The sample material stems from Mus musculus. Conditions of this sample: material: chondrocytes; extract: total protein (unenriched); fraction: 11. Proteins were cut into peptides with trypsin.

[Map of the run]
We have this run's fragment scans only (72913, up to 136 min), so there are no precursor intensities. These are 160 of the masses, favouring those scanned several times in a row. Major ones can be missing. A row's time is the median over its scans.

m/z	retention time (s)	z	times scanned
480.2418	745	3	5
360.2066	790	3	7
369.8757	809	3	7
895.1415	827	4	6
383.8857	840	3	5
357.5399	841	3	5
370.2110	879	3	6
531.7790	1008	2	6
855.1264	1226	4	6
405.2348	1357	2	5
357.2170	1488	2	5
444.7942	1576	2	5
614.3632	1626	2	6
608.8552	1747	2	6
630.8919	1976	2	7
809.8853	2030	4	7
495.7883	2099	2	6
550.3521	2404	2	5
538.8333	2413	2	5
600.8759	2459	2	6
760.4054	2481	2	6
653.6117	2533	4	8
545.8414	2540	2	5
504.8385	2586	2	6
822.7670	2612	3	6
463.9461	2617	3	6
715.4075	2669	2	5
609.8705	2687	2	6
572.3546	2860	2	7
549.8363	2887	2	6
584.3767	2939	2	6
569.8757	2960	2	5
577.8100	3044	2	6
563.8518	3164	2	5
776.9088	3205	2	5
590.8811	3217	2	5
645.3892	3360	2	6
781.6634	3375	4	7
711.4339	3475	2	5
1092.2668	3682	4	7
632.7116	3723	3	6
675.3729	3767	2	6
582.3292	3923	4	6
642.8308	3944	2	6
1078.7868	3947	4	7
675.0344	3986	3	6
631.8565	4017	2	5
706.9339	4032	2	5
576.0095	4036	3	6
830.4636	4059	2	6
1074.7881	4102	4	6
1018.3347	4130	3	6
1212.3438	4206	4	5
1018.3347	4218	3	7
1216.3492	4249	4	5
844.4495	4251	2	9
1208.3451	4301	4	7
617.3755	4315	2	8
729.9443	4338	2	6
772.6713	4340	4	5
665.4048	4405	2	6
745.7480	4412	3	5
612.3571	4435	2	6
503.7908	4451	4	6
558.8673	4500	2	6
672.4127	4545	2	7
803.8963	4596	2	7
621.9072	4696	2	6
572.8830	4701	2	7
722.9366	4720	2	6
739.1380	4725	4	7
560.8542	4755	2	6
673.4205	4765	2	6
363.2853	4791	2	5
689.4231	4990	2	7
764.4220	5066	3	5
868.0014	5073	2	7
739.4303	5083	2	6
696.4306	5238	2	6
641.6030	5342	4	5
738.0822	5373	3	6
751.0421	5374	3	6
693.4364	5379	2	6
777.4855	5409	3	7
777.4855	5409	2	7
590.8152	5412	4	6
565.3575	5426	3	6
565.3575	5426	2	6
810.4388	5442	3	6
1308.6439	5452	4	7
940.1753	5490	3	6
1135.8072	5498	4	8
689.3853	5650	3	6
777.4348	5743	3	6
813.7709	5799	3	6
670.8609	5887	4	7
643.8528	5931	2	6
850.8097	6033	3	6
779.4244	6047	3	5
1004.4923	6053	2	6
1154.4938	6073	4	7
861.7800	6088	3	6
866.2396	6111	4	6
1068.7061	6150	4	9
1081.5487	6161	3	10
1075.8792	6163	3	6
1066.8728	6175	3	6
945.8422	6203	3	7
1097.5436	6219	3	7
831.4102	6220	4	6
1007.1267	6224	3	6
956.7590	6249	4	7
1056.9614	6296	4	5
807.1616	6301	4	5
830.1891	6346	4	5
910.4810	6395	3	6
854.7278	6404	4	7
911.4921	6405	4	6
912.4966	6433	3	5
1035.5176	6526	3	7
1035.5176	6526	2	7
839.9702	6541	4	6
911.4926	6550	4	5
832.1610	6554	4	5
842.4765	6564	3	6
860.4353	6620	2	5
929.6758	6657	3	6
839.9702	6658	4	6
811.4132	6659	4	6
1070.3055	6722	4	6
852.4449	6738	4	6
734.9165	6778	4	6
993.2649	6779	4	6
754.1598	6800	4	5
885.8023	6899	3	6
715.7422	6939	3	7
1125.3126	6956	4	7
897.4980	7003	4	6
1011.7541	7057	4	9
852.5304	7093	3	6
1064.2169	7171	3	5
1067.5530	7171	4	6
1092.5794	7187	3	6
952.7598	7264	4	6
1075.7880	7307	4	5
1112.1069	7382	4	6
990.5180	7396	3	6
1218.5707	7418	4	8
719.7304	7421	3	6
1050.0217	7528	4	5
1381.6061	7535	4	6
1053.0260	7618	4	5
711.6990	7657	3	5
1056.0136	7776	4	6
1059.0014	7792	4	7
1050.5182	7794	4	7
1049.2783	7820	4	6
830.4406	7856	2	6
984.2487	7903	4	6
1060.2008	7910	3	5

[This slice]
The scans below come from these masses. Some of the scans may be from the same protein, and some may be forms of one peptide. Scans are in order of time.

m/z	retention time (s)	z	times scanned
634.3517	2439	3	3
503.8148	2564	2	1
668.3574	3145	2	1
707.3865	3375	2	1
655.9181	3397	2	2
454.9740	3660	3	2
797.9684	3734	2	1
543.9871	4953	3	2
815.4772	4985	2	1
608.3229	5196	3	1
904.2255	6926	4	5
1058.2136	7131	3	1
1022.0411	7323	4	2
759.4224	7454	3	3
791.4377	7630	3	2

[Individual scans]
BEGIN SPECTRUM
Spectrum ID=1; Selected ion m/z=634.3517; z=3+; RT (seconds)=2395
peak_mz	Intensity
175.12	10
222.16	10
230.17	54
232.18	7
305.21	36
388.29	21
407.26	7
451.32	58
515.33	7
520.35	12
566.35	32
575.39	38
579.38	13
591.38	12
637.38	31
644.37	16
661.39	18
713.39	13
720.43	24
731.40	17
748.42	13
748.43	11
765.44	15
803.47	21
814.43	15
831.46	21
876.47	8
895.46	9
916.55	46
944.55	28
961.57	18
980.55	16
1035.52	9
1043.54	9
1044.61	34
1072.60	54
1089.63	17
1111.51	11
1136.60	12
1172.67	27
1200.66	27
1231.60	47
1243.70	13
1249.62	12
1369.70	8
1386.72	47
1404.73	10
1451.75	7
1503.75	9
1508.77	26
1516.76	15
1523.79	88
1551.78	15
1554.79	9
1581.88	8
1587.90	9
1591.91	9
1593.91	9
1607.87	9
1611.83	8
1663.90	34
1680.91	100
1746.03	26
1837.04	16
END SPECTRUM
Candidates, best first:
#1 [+304.2071]-RAESM[+15.9949]LQQADK[+304.2071] 99%
Peak identities:
- 451.32: y(1)
- 566.35: y(2)
- 637.38: y(3)
- 765.44: y(4)
- 1369.70: y(9)
- 661.39: b(3)
- 748.43: b(4)
- 895.46: b(5)
- 1136.60: b(7)
- 748.42: y(4)-NH3
- 876.47: y(5)-NH3
- 515.33: b(2)-NH3
- 644.37: b(3)-NH3
- 731.40: b(4)-NH3
- 831.46: b(5)-CH4SO
- 944.55: b(6)-CH4SO
- 1072.60: b(7)-CH4SO
- 1200.66: b(8)-CH4SO
- 1386.72: b(10)-CH4SO
- 720.43: a(4)
- 305.21: tag ion

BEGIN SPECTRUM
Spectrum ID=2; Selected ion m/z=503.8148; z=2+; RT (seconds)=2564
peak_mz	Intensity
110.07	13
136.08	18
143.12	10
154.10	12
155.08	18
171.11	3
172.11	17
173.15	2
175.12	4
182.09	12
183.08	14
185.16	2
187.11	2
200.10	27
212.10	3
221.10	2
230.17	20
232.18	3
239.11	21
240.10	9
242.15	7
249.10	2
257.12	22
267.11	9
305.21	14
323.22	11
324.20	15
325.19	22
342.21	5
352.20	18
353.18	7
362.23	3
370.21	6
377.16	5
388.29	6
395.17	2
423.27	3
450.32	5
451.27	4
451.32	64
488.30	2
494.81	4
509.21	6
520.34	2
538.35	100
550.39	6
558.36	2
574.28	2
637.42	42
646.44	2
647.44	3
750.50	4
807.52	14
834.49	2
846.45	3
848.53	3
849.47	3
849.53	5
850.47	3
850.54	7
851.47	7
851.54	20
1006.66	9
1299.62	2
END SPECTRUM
Candidates, best first:
#1 QAGLVSK[+304.2071] 99%
Peak identities:
- 451.32: y(1)
- 538.35: y(2)
- 637.42: y(3)
- 750.50: y(4)
- 807.52: y(5)
- 200.10: b(2)
- 257.12: b(3)
- 370.21: b(4)
- 520.34: y(2)-H2O
- 182.09: b(2)-H2O
- 183.08: b(2)-NH3
- 239.11: b(3)-H2O
- 240.10: b(3)-NH3
- 352.20: b(4)-H2O
- 353.18: b(4)-NH3
- 451.27: b(5)-H2O
- 172.11: a(2)
- 342.21: a(4)
- 494.81: p-H2O^2
- 143.12: int(GL-CO)
- 171.11: int(GL)
- 187.11: int(VS)
- 242.15: int(AGL)
- 305.21: tag ion

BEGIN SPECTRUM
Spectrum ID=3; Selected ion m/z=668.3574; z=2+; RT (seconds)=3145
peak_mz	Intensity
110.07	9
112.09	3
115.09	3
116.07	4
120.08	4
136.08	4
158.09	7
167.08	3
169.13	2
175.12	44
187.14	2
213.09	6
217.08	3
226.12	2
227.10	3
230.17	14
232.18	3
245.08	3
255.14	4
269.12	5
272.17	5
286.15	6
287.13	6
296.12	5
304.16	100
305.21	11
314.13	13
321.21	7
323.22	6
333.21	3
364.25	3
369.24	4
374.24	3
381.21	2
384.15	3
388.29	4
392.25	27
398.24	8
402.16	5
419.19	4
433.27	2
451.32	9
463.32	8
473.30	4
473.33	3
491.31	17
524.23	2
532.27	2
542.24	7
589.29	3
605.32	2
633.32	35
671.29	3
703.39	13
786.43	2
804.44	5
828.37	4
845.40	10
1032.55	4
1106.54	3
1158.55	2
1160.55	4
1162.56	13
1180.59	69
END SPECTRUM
Candidates, best first:
#1 [+304.2071]-SVPDTIDER 99%
Peak identities:
- 175.12: y(1)
- 304.16: y(2)
- 419.19: y(3)
- 532.27: y(4)
- 633.32: y(5)
- 845.40: y(7)
- 392.25: b(1)
- 491.31: b(2)
- 703.39: b(4)
- 804.44: b(5)
- 1032.55: b(7)
- 158.09: y(1)-NH3
- 286.15: y(2)-H2O
- 287.13: y(2)-NH3
- 402.16: y(3)-NH3
- 828.37: y(7)-NH3
- 473.30: b(2)-H2O
- 786.43: b(5)-H2O
- 364.25: a(1)
- 463.32: a(2)
- 213.09: int(PD)
- 217.08: int(DT)
- 245.08: int(DE)
- 296.12: int(PDT-H2O)
- 314.13: int(PDT)
- 542.24: int(PDTID)
- 671.29: int(PDTIDE)
- 112.09: imm(R-NH3)
- 305.21: tag ion

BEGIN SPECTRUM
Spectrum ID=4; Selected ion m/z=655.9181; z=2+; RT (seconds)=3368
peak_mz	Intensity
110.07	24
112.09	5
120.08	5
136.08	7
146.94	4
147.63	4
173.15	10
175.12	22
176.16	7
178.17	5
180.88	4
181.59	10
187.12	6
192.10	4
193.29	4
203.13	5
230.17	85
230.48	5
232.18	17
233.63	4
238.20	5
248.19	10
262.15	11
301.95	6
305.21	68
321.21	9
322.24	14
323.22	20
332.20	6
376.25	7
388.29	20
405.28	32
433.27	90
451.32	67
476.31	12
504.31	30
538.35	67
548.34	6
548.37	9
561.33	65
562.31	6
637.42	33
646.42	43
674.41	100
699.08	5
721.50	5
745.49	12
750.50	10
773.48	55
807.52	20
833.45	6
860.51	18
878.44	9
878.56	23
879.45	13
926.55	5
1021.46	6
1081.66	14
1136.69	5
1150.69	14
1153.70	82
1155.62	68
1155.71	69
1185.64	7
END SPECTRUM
Against scan 2, this peptide measures about 304.21 Da heavier. Shared peaks include that scan's y(1), y(2), y(3), y(4) and y(5). Moved by the same mass: scan 2's b(2) to 504.31, b(3) to 561.33, b(4) to 674.41.
Candidates, best first:
#1 [+304.2071]-QAGLVSK[+304.2071] 99%
Peak identities:
- 451.32: y(1)
- 538.35: y(2)
- 637.42: y(3)
- 750.50: y(4)
- 807.52: y(5)
- 878.56: y(6)
- 433.27: b(1)
- 504.31: b(2)
- 561.33: b(3)
- 674.41: b(4)
- 773.48: b(5)
- 860.51: b(6)
- 405.28: a(1)
- 476.31: a(2)
- 646.42: a(4)
- 745.49: a(5)
- 305.21: tag ion

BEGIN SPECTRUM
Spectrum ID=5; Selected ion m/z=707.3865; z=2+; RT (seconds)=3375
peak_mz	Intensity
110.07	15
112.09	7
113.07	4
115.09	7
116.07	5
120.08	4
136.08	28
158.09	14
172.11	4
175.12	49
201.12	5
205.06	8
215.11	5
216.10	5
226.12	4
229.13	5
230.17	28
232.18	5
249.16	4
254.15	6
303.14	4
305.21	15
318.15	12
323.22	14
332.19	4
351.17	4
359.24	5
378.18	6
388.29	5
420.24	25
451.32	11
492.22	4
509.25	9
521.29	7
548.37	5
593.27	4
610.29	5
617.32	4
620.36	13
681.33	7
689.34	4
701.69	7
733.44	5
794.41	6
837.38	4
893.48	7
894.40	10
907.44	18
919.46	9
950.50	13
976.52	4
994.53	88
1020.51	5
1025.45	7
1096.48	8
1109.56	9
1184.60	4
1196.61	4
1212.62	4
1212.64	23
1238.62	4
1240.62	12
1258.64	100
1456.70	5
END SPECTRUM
Candidates, best first:
#1 [+304.2071]-N[+0.9840]TVIATGGYGR 99%
Peak identities:
- 175.12: y(1)
- 509.25: y(5)
- 610.29: y(6)
- 681.33: y(7)
- 794.41: y(8)
- 893.48: y(9)
- 994.53: y(10)
- 420.24: b(1)
- 521.29: b(2)
- 620.36: b(3)
- 733.44: b(4)
- 158.09: y(1)-NH3
- 215.11: y(2)-NH3
- 378.18: y(3)-NH3
- 492.22: y(5)-NH3
- 593.27: y(6)-NH3
- 976.52: y(10)-H2O
- 216.10: int(TGG)
- 112.09: imm(R-NH3)
- 136.08: imm(Y)
- 305.21: tag ion

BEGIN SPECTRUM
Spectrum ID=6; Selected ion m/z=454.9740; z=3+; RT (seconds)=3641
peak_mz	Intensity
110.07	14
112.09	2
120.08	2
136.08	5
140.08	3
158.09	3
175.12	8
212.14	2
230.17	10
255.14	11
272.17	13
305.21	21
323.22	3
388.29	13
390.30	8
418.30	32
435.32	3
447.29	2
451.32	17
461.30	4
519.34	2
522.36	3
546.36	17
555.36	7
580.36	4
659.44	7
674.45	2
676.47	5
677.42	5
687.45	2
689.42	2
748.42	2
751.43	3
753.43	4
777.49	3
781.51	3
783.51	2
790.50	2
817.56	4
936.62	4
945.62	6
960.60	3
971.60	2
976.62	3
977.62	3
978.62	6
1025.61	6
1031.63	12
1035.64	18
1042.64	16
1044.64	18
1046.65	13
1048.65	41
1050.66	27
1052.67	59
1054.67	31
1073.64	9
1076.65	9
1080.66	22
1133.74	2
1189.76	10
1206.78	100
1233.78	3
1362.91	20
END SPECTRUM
Candidates, best first:
#1 [+304.2071]-LGAIPK[+304.2071]R 80%
#2 [+304.2071]-LGAIK[+304.2071]PR 5%
#3 [+304.2071]-LGAK[+304.2071]PLR 5%
Peak identities for the leading candidate:
- 175.12: y(1)
- 817.56: y(4)
- 945.62: y(6)
- 418.30: b(1)
- 546.36: b(3)
- 659.44: b(4)
- 158.09: y(1)-NH3
- 687.45: y(3)-NH3
- 390.30: a(1)
- 1362.91: p
- 112.09: imm(R-NH3)
- 305.21: tag ion

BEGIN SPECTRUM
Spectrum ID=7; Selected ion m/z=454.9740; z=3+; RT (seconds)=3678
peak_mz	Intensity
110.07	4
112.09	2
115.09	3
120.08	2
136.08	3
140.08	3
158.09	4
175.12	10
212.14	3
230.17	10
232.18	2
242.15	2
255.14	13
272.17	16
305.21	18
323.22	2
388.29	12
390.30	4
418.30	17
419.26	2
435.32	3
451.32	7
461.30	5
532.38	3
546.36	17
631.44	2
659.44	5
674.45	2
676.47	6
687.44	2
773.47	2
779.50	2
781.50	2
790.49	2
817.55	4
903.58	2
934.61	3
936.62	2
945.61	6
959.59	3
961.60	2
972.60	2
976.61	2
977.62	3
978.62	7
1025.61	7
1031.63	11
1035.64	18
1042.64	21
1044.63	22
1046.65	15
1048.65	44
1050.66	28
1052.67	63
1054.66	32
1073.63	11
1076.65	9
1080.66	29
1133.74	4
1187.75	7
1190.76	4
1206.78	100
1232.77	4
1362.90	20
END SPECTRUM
Candidates, best first:
#1 [+304.2071]-LGAIPK[+304.2071]R 80%
#2 [+304.2071]-LGAK[+304.2071]PLR 5%
#3 anything else 15%
Peak identities for the leading candidate:
- 175.12: y(1)
- 817.55: y(4)
- 945.61: y(6)
- 418.30: b(1)
- 546.36: b(3)
- 659.44: b(4)
- 158.09: y(1)-NH3
- 687.44: y(3)-NH3
- 390.30: a(1)
- 631.44: a(4)
- 1362.90: p
- 112.09: imm(R-NH3)
- 305.21: tag ion

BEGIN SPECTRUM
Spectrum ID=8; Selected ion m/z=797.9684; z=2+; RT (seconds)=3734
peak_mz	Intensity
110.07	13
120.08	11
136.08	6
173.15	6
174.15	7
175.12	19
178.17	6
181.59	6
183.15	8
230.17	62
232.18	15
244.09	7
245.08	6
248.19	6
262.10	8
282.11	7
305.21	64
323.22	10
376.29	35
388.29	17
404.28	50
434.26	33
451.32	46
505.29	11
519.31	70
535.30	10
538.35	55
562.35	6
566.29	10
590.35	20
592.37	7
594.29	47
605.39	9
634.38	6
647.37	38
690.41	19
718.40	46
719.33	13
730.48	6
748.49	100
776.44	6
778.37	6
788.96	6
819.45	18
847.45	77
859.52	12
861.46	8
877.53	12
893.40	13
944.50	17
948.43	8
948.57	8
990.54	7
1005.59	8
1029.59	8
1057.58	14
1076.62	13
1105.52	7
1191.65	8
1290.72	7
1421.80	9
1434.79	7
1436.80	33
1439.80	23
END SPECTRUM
Candidates, best first:
#1 [+304.2071]-VDAGAEPISK[+304.2071] 99%
Peak identities:
- 451.32: y(1)
- 538.35: y(2)
- 748.49: y(4)
- 877.53: y(5)
- 948.57: y(6)
- 1005.59: y(7)
- 1076.62: y(8)
- 1191.65: y(9)
- 404.28: b(1)
- 519.31: b(2)
- 590.35: b(3)
- 647.37: b(4)
- 718.40: b(5)
- 847.45: b(6)
- 944.50: b(7)
- 1057.58: b(8)
- 730.48: y(4)-H2O
- 859.52: y(5)-H2O
- 376.29: a(1)
- 562.35: a(3)
- 690.41: a(5)
- 819.45: a(6)
- 1029.59: a(8)
- 788.96: p-H2O^2
- 244.09: int(DAG)
- 305.21: tag ion

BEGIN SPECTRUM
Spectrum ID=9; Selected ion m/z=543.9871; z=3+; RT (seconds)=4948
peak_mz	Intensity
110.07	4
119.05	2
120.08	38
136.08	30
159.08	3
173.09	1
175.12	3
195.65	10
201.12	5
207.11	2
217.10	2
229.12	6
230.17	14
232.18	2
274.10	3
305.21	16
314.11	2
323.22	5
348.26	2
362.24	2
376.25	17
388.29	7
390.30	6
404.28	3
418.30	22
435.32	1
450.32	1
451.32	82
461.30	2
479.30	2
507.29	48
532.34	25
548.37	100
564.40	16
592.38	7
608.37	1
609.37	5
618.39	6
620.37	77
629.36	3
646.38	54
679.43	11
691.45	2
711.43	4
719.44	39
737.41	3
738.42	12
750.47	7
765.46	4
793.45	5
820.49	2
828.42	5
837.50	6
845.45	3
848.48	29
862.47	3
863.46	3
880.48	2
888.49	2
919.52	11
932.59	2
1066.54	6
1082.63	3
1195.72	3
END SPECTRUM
Candidates, best first:
#1 [+304.2071]-INNFSADIK[+304.2071] 99%
Peak identities:
- 451.32: y(1)
- 564.40: y(2)
- 679.43: y(3)
- 750.47: y(4)
- 837.50: y(5)
- 418.30: b(1)
- 532.34: b(2)
- 646.38: b(3)
- 793.45: b(4)
- 880.48: b(5)
- 1066.54: b(7)
- 629.36: b(3)-NH3
- 862.47: b(5)-H2O
- 863.46: b(5)-NH3
- 390.30: a(1)
- 618.39: a(3)
- 765.46: a(4)
- 274.10: int(SAD)
- 120.08: imm(F)
- 305.21: tag ion

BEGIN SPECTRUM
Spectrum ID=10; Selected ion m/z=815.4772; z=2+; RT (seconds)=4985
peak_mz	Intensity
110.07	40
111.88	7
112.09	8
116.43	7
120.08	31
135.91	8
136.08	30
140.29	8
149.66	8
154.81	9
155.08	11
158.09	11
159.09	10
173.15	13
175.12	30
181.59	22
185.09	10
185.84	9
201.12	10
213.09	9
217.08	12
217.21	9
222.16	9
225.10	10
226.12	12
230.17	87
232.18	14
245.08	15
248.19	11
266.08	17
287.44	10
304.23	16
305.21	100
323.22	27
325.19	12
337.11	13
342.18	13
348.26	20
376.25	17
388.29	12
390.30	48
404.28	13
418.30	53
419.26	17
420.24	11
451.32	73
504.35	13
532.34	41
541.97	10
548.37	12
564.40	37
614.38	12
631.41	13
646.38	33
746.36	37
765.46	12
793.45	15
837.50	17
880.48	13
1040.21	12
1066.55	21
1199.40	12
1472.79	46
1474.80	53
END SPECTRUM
Same neutral mass as scan 9, in a different charge state. Shared peaks include scan 9's b(2), b(3), b(4), b(5), b(7), y(1), y(2) and y(5).
Candidates, best first:
#1 [+304.2071]-INNFSADIK[+304.2071] 99%
Peak identities:
- 451.32: y(1)
- 564.40: y(2)
- 837.50: y(5)
- 419.26: y(5)^2
- 418.30: b(1)
- 532.34: b(2)
- 646.38: b(3)
- 793.45: b(4)
- 880.48: b(5)
- 1066.55: b(7)
- 390.30: a(1)
- 504.35: a(2)
- 765.46: a(4)
- 120.08: imm(F)
- 305.21: tag ion

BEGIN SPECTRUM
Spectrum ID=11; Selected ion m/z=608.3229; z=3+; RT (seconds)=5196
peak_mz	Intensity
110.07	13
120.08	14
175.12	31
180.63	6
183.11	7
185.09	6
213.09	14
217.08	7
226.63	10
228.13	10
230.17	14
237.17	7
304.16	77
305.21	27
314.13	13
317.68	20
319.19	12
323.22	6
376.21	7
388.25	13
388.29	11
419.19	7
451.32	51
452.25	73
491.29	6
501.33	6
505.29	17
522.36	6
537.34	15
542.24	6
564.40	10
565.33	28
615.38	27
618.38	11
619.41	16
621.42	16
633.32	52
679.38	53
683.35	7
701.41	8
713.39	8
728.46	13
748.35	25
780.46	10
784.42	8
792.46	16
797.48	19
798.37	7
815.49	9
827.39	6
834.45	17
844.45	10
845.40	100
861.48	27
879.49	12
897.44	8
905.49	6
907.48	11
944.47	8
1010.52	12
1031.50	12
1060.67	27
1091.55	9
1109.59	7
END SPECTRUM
Compared with scan 3, this peptide measures about 487.25 Da heavier. Shared peaks include scan 3's y(1), y(2), y(3), y(5) and y(7). Moved by the same mass: that scan's b(1) to 879.49 (b(5) here).
Candidates, best first:
#1 [+304.2071]-M[+15.9949]INLSVPDTIDER 99%
Peak identities:
- 175.12: y(1)
- 304.16: y(2)
- 419.19: y(3)
- 633.32: y(5)
- 748.35: y(6)
- 845.40: y(7)
- 944.47: y(8)
- 1031.50: y(9)
- 452.25: b(1)
- 565.33: b(2)
- 679.38: b(3)
- 792.46: b(4)
- 879.49: b(5)
- 827.39: y(7)-H2O
- 501.33: b(2)-CH4SO
- 615.38: b(3)-CH4SO
- 728.46: b(4)-CH4SO
- 815.49: b(5)-CH4SO
- 861.48: b(5)-H2O
- 537.34: a(2)
- 185.09: int(PD-CO)
- 213.09: int(PD)
- 217.08: int(DT)
- 228.13: int(IN)
- 314.13: int(PDT)
- 542.24: int(PDTID)
- 305.21: tag ion

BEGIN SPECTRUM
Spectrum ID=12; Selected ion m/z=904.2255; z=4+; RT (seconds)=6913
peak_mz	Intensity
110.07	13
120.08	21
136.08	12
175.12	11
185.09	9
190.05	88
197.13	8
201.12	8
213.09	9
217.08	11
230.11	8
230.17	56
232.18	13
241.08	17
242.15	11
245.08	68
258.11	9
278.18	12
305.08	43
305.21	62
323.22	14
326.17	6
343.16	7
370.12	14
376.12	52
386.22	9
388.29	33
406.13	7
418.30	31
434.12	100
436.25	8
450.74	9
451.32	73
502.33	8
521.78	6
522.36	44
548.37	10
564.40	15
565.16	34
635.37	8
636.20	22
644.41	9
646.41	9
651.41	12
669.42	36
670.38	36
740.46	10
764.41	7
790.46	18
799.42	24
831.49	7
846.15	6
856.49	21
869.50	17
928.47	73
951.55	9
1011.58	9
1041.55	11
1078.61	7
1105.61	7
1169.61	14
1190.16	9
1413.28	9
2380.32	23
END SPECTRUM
Candidates, best first:
#1 [+42.0106]-M[+15.9949]DEMATTQISK[+304.2071]DELDELK[+304.2071]EAFAK[+304.2071] 99%
Peak identities:
- 451.32: y(1)
- 522.36: y(2)
- 669.42: y(3)
- 740.46: y(4)
- 869.50: y(5)
- 651.41: y(6)^2
- 190.05: b(1)
- 305.08: b(2)
- 434.12: b(3)
- 565.16: b(4)
- 636.20: b(5)
- 241.08: b(2)-CH4SO
- 370.12: b(3)-CH4SO
- 406.13: a(3)
- 376.12: int(DEM)
- 635.37: int(SK[+304.2071]D)
- 764.41: int(SK[+304.2071]DE)
- 790.46: int(K[+304.2071]DEL)
- 120.08: imm(F)
- 305.21: tag ion

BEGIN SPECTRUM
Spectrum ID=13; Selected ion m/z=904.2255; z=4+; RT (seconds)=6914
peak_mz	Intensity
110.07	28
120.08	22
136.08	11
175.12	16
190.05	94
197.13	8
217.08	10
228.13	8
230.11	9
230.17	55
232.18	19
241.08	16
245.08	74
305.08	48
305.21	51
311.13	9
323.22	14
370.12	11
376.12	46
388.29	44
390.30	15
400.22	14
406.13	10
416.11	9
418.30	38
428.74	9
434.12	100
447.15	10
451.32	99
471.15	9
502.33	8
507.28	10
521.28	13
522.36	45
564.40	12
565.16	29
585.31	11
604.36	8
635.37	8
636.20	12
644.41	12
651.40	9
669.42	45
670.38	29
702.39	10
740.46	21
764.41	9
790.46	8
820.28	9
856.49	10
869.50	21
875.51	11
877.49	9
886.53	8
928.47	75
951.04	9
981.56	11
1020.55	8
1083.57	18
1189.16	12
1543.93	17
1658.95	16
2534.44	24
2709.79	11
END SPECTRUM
Same precursor as scan 12 and at about the same time. Shared peaks include scan 12's b(4), b(5), y(1), y(2), y(3), y(4), y(5) and y(6)^2.
Candidates, best first:
#1 [+42.0106]-M[+15.9949]DEMATTQISK[+304.2071]DELDELK[+304.2071]EAFAK[+304.2071] 99%
Peak identities:
- 451.32: y(1)
- 522.36: y(2)
- 669.42: y(3)
- 740.46: y(4)
- 869.50: y(5)
- 651.40: y(6)^2
- 1543.93: y(8)
- 1658.95: y(9)
- 886.53: y(10)^2
- 951.04: y(11)^2
- 190.05: b(1)
- 305.08: b(2)
- 434.12: b(3)
- 565.16: b(4)
- 636.20: b(5)
- 241.08: b(2)-CH4SO
- 370.12: b(3)-CH4SO
- 416.11: b(3)-H2O
- 820.28: b(7)-H2O
- 406.13: a(3)
- 217.08: int(DE-CO)
- 230.11: int(TQ)
- 245.08: int(DE)
- 376.12: int(DEM)
- 447.15: int(DEMA)
- 635.37: int(SK[+304.2071]D)
- 764.41: int(SK[+304.2071]DE)
- 790.46: int(K[+304.2071]DEL)
- 120.08: imm(F)
- 305.21: tag ion

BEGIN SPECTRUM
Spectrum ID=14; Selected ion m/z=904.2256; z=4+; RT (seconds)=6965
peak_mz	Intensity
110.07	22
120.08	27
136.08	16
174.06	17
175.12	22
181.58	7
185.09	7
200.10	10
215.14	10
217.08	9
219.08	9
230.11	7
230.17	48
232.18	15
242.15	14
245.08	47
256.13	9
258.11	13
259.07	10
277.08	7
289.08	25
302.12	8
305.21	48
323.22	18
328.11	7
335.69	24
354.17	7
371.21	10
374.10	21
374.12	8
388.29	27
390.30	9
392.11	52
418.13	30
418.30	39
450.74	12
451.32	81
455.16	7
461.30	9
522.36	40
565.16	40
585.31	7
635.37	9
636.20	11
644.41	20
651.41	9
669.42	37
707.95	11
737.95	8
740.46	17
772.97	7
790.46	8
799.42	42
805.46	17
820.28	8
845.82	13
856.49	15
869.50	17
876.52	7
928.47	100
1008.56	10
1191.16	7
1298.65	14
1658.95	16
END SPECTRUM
The same precursor as scan 12. A modification may sit on another residue here, which would move the fragments between the two sites. The peaks in common include scan 12's b(4), b(5), y(1), y(2), y(3), y(4), y(5) and y(6)^2.
Candidates, best first:
#1 [+42.0106]-MDEM[+15.9949]ATTQISK[+304.2071]DELDELK[+304.2071]EAFAK[+304.2071] 99%
Peak identities:
- 451.32: y(1)
- 522.36: y(2)
- 669.42: y(3)
- 740.46: y(4)
- 869.50: y(5)
- 651.41: y(6)^2
- 707.95: y(7)^2
- 1658.95: y(9)
- 1008.56: y(12)^2
- 845.82: y(14)^3
- 174.06: b(1)
- 289.08: b(2)
- 418.13: b(3)
- 565.16: b(4)
- 636.20: b(5)
- 820.28: b(7)-H2O
- 374.10: int(DEM[+15.9949]-H2O)
- 392.11: int(DEM[+15.9949])
- 635.37: int(SK[+304.2071]D)
- 790.46: int(K[+304.2071]DEL)
- 120.08: imm(F)
- 305.21: tag ion

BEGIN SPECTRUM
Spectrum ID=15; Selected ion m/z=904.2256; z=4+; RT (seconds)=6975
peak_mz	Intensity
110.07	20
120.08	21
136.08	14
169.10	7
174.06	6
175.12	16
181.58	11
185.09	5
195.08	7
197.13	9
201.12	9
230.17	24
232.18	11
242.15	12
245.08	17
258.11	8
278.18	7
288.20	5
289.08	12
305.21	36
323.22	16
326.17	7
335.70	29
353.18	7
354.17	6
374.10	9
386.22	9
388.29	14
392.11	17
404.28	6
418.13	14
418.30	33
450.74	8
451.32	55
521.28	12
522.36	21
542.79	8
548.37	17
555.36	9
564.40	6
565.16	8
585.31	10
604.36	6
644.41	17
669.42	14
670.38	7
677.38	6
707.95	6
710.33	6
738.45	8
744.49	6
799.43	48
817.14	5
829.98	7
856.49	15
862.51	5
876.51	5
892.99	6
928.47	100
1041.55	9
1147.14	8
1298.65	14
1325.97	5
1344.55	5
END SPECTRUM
Same precursor as scan 14 and at about the same time. Recurring here: scan 14's b(1), b(2), b(3), b(4), y(1), y(2), y(3) and y(7)^2.
Candidates, best first:
#1 [+42.0106]-MDEM[+15.9949]ATTQISK[+304.2071]DELDELK[+304.2071]EAFAK[+304.2071] 90%
Peak identities:
- 451.32: y(1)
- 522.36: y(2)
- 669.42: y(3)
- 707.95: y(7)^2
- 829.98: y(9)^2
- 174.06: b(1)
- 289.08: b(2)
- 418.13: b(3)
- 565.16: b(4)
- 120.08: imm(F)
- 305.21: tag ion

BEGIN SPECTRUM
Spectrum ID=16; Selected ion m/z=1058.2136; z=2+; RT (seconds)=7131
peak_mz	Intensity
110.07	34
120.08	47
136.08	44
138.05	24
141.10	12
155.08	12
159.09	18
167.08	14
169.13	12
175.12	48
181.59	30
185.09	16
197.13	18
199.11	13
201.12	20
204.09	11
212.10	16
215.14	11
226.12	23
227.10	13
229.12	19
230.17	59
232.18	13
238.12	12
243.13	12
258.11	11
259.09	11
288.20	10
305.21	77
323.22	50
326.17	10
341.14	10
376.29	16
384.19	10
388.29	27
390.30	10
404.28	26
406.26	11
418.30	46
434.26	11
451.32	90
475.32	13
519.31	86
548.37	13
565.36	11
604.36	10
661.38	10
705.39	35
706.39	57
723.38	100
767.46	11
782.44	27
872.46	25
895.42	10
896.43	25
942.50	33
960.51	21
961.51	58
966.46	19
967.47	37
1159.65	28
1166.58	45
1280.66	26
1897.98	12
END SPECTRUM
Candidates, best first: no reliable match

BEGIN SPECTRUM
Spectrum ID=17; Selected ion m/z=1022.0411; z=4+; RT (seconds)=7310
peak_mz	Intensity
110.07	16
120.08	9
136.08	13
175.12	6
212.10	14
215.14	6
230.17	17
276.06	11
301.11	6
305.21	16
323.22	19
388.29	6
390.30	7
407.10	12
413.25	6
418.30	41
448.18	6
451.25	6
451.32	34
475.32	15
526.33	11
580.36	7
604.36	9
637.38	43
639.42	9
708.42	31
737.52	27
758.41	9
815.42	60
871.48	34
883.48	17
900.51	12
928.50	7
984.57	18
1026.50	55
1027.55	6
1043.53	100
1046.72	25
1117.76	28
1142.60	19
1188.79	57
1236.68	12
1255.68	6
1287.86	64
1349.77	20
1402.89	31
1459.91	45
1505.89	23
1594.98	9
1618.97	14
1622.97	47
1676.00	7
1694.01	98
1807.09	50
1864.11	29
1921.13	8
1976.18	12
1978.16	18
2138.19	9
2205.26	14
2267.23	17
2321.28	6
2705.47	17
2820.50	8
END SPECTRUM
Candidates, best first:
#1 [+304.2071]-K[+304.2071]PVIAAVN[+0.9840]GYALGGGC[+57.0215]ELAMMC[+57.0215]DIIYAGEK[+304.2071] 99%
Peak identities:
- 451.32: y(1)
- 580.36: y(2)
- 637.38: y(3)
- 708.42: y(4)
- 871.48: y(5)
- 984.57: y(6)
- 737.52: b(1)
- 1046.72: b(4)
- 1117.76: b(5)
- 1188.79: b(6)
- 1287.86: b(7)
- 1402.89: b(8)
- 1459.91: b(9)
- 1622.97: b(10)
- 1694.01: b(11)
- 1807.09: b(12)
- 1864.11: b(13)
- 1921.13: b(14)
- 1978.16: b(15)
- 2138.19: b(16)
- 2267.23: b(17)
- 1676.00: b(11)-H2O
- 1594.98: a(10)
- 276.06: int(C[+57.0215]D)
- 407.10: int(MC[+57.0215]D)
- 136.08: imm(Y)
- 305.21: tag ion

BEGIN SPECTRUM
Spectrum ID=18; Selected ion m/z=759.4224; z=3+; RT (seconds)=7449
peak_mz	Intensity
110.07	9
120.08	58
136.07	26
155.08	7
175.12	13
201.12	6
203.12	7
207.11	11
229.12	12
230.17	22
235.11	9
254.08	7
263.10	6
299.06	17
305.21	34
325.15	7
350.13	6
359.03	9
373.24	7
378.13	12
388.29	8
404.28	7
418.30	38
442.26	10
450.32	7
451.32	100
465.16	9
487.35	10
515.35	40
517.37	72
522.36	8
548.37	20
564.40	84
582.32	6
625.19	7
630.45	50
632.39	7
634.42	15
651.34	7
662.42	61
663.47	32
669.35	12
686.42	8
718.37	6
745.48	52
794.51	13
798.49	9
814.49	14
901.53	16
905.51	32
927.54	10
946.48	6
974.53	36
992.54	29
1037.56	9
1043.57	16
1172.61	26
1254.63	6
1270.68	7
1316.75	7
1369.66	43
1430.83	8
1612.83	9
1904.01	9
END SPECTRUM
Candidates, best first:
#1 [+304.2071]-LVIDC[+57.0215]SFDDLMVLK[+304.2071] 99%
Peak identities:
- 451.32: y(1)
- 564.40: y(2)
- 663.47: y(3)
- 794.51: y(4)
- 418.30: b(1)
- 517.37: b(2)
- 630.45: b(3)
- 745.48: b(4)
- 905.51: b(5)
- 992.54: b(6)
- 1254.63: b(8)
- 1369.66: b(9)
- 974.53: b(6)-H2O
- 201.12: int(ID-CO)
- 207.11: int(SF-CO)
- 229.12: int(ID)
- 235.11: int(SF)
- 263.10: int(FD)
- 350.13: int(SFD)
- 378.13: int(FDD)
- 465.16: int(SFDD)
- 120.08: imm(F)
- 305.21: tag ion

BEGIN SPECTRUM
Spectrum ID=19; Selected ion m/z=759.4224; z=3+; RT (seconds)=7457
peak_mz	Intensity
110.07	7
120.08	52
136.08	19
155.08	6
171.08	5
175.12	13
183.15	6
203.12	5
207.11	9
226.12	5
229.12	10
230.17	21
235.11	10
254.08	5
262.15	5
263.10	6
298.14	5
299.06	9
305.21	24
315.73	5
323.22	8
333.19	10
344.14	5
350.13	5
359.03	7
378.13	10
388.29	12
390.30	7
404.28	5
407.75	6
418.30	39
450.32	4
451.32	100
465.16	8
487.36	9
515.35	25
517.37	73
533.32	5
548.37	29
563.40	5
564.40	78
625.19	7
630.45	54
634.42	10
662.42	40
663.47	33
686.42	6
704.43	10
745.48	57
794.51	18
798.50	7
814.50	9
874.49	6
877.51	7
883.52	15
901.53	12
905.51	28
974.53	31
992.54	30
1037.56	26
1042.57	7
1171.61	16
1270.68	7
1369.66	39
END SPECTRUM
The same precursor as scan 18 and at about the same time. The peaks in common include that scan's b(4), b(5), b(6), b(9), y(1), y(2), y(3) and y(4).
Candidates, best first:
#1 [+304.2071]-LVIDC[+57.0215]SFDDLMVLK[+304.2071] 99%
Peak identities:
- 451.32: y(1)
- 564.40: y(2)
- 663.47: y(3)
- 794.51: y(4)
- 418.30: b(1)
- 517.37: b(2)
- 630.45: b(3)
- 745.48: b(4)
- 905.51: b(5)
- 992.54: b(6)
- 1369.66: b(9)
- 974.53: b(6)-H2O
- 390.30: a(1)
- 877.51: a(5)
- 207.11: int(SF-CO)
- 229.12: int(ID)
- 235.11: int(SF)
- 263.10: int(FD)
- 344.14: int(DDL)
- 350.13: int(SFD)
- 378.13: int(FDD)
- 465.16: int(SFDD)
- 120.08: imm(F)
- 305.21: tag ion

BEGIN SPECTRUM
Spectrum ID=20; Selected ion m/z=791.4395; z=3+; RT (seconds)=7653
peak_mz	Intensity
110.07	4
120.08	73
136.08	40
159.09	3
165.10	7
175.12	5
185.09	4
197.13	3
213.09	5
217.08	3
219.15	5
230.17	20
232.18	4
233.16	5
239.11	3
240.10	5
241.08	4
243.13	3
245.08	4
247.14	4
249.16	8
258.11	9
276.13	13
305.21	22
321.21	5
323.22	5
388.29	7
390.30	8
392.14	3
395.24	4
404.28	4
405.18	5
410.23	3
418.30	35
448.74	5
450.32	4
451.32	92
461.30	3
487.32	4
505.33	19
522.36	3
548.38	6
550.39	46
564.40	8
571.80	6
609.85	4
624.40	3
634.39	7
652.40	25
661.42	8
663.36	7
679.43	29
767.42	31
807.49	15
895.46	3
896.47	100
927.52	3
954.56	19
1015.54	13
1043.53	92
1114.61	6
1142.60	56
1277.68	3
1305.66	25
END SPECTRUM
Candidates, best first:
#1 [+304.2071]-ISFN[+0.9840]EFVYIFQEVK[+304.2071] 99%
Peak identities:
- 451.32: y(1)
- 550.39: y(2)
- 679.43: y(3)
- 807.49: y(4)
- 954.56: y(5)
- 418.30: b(1)
- 505.33: b(2)
- 652.40: b(3)
- 767.42: b(4)
- 896.47: b(5)
- 1043.53: b(6)
- 1142.60: b(7)
- 1305.66: b(8)
- 661.42: y(3)-H2O
- 395.24: y(4)-H2O^2
- 487.32: b(2)-H2O
- 634.39: b(3)-H2O
- 390.30: a(1)
- 624.40: a(3)
- 1015.54: a(6)
- 1114.61: a(7)
- 1277.68: a(8)
- 217.08: int(N[+0.9840]E-CO)
- 219.15: int(FV-CO)
- 240.10: int(QE-H2O)
- 245.08: int(N[+0.9840]E)
- 247.14: int(FV)
- 258.11: int(QE)
- 276.13: int(FQ)
- 392.14: int(FN[+0.9840]E)
- 405.18: int(FQE)
- 120.08: imm(F)
- 136.08: imm(Y)
- 305.21: tag ion

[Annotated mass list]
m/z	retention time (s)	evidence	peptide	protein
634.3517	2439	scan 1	[+304.2071]-RAESM[+15.9949]LQQADK[+304.2071]	Pls3
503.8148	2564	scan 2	QAGLVSK[+304.2071]	Echs1
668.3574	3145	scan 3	[+304.2071]-SVPDTIDER	Pls3 (or a close relative)
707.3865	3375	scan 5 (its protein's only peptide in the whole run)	[+304.2071]-N[+0.9840]TVIATGGYGR	Sdha (rests on one peptide)
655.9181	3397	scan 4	[+304.2071]-QAGLVSK[+304.2071]	Echs1
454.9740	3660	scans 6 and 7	[+304.2071]-LGAIPK[+304.2071]R (uncertain)	Sacs, if the peptide is right
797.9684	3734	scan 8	[+304.2071]-VDAGAEPISK[+304.2071]	Trmt10a
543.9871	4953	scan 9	[+304.2071]-INNFSADIK[+304.2071]	Pls3
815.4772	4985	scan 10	[+304.2071]-INNFSADIK[+304.2071]	Pls3
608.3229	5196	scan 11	[+304.2071]-M[+15.9949]INLSVPDTIDER	Pls3 (or a close relative)
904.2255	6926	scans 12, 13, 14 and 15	[+42.0106]-MDEM[+15.9949]ATTQISK[+304.2071]DELDELK[+304.2071]EAFAK[+304.2071]	Pls3
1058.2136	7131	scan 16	unknown	-
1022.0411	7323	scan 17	[+304.2071]-K[+304.2071]PVIAAVN[+0.9840]GYALGGGC[+57.0215]ELAMMC[+57.0215]DIIYAGEK[+304.2071]	Echs1
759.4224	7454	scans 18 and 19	[+304.2071]-LVIDC[+57.0215]SFDDLMVLK[+304.2071]	Trmt10a
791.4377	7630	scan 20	[+304.2071]-ISFN[+0.9840]EFVYIFQEVK[+304.2071]	Pls3

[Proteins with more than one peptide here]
- Scans 1, 3, 9, 10, 11, 12, 13, 14, 15 and 20: 6 peptides of Plastin-3 (Pls3, Q99K51). These scans cover residues 1-23, 72-85, 169-181, 289-297 and 336-346 of its 630 residues. 2 of the peptides could also come from a close relative.
- Scans 2, 4 and 17: 2 peptides of Enoyl-CoA hydratase, mitochondrial (Echs1, Q8BH95). These scans cover residues 128-157 and 205-211 of its 290 residues.
- Scans 8, 18 and 19: 2 peptides of tRNA methyltransferase 10 homolog A (Trmt10a, Q8C1Z8). These scans cover residues 33-42 and 102-115 of its 328 residues.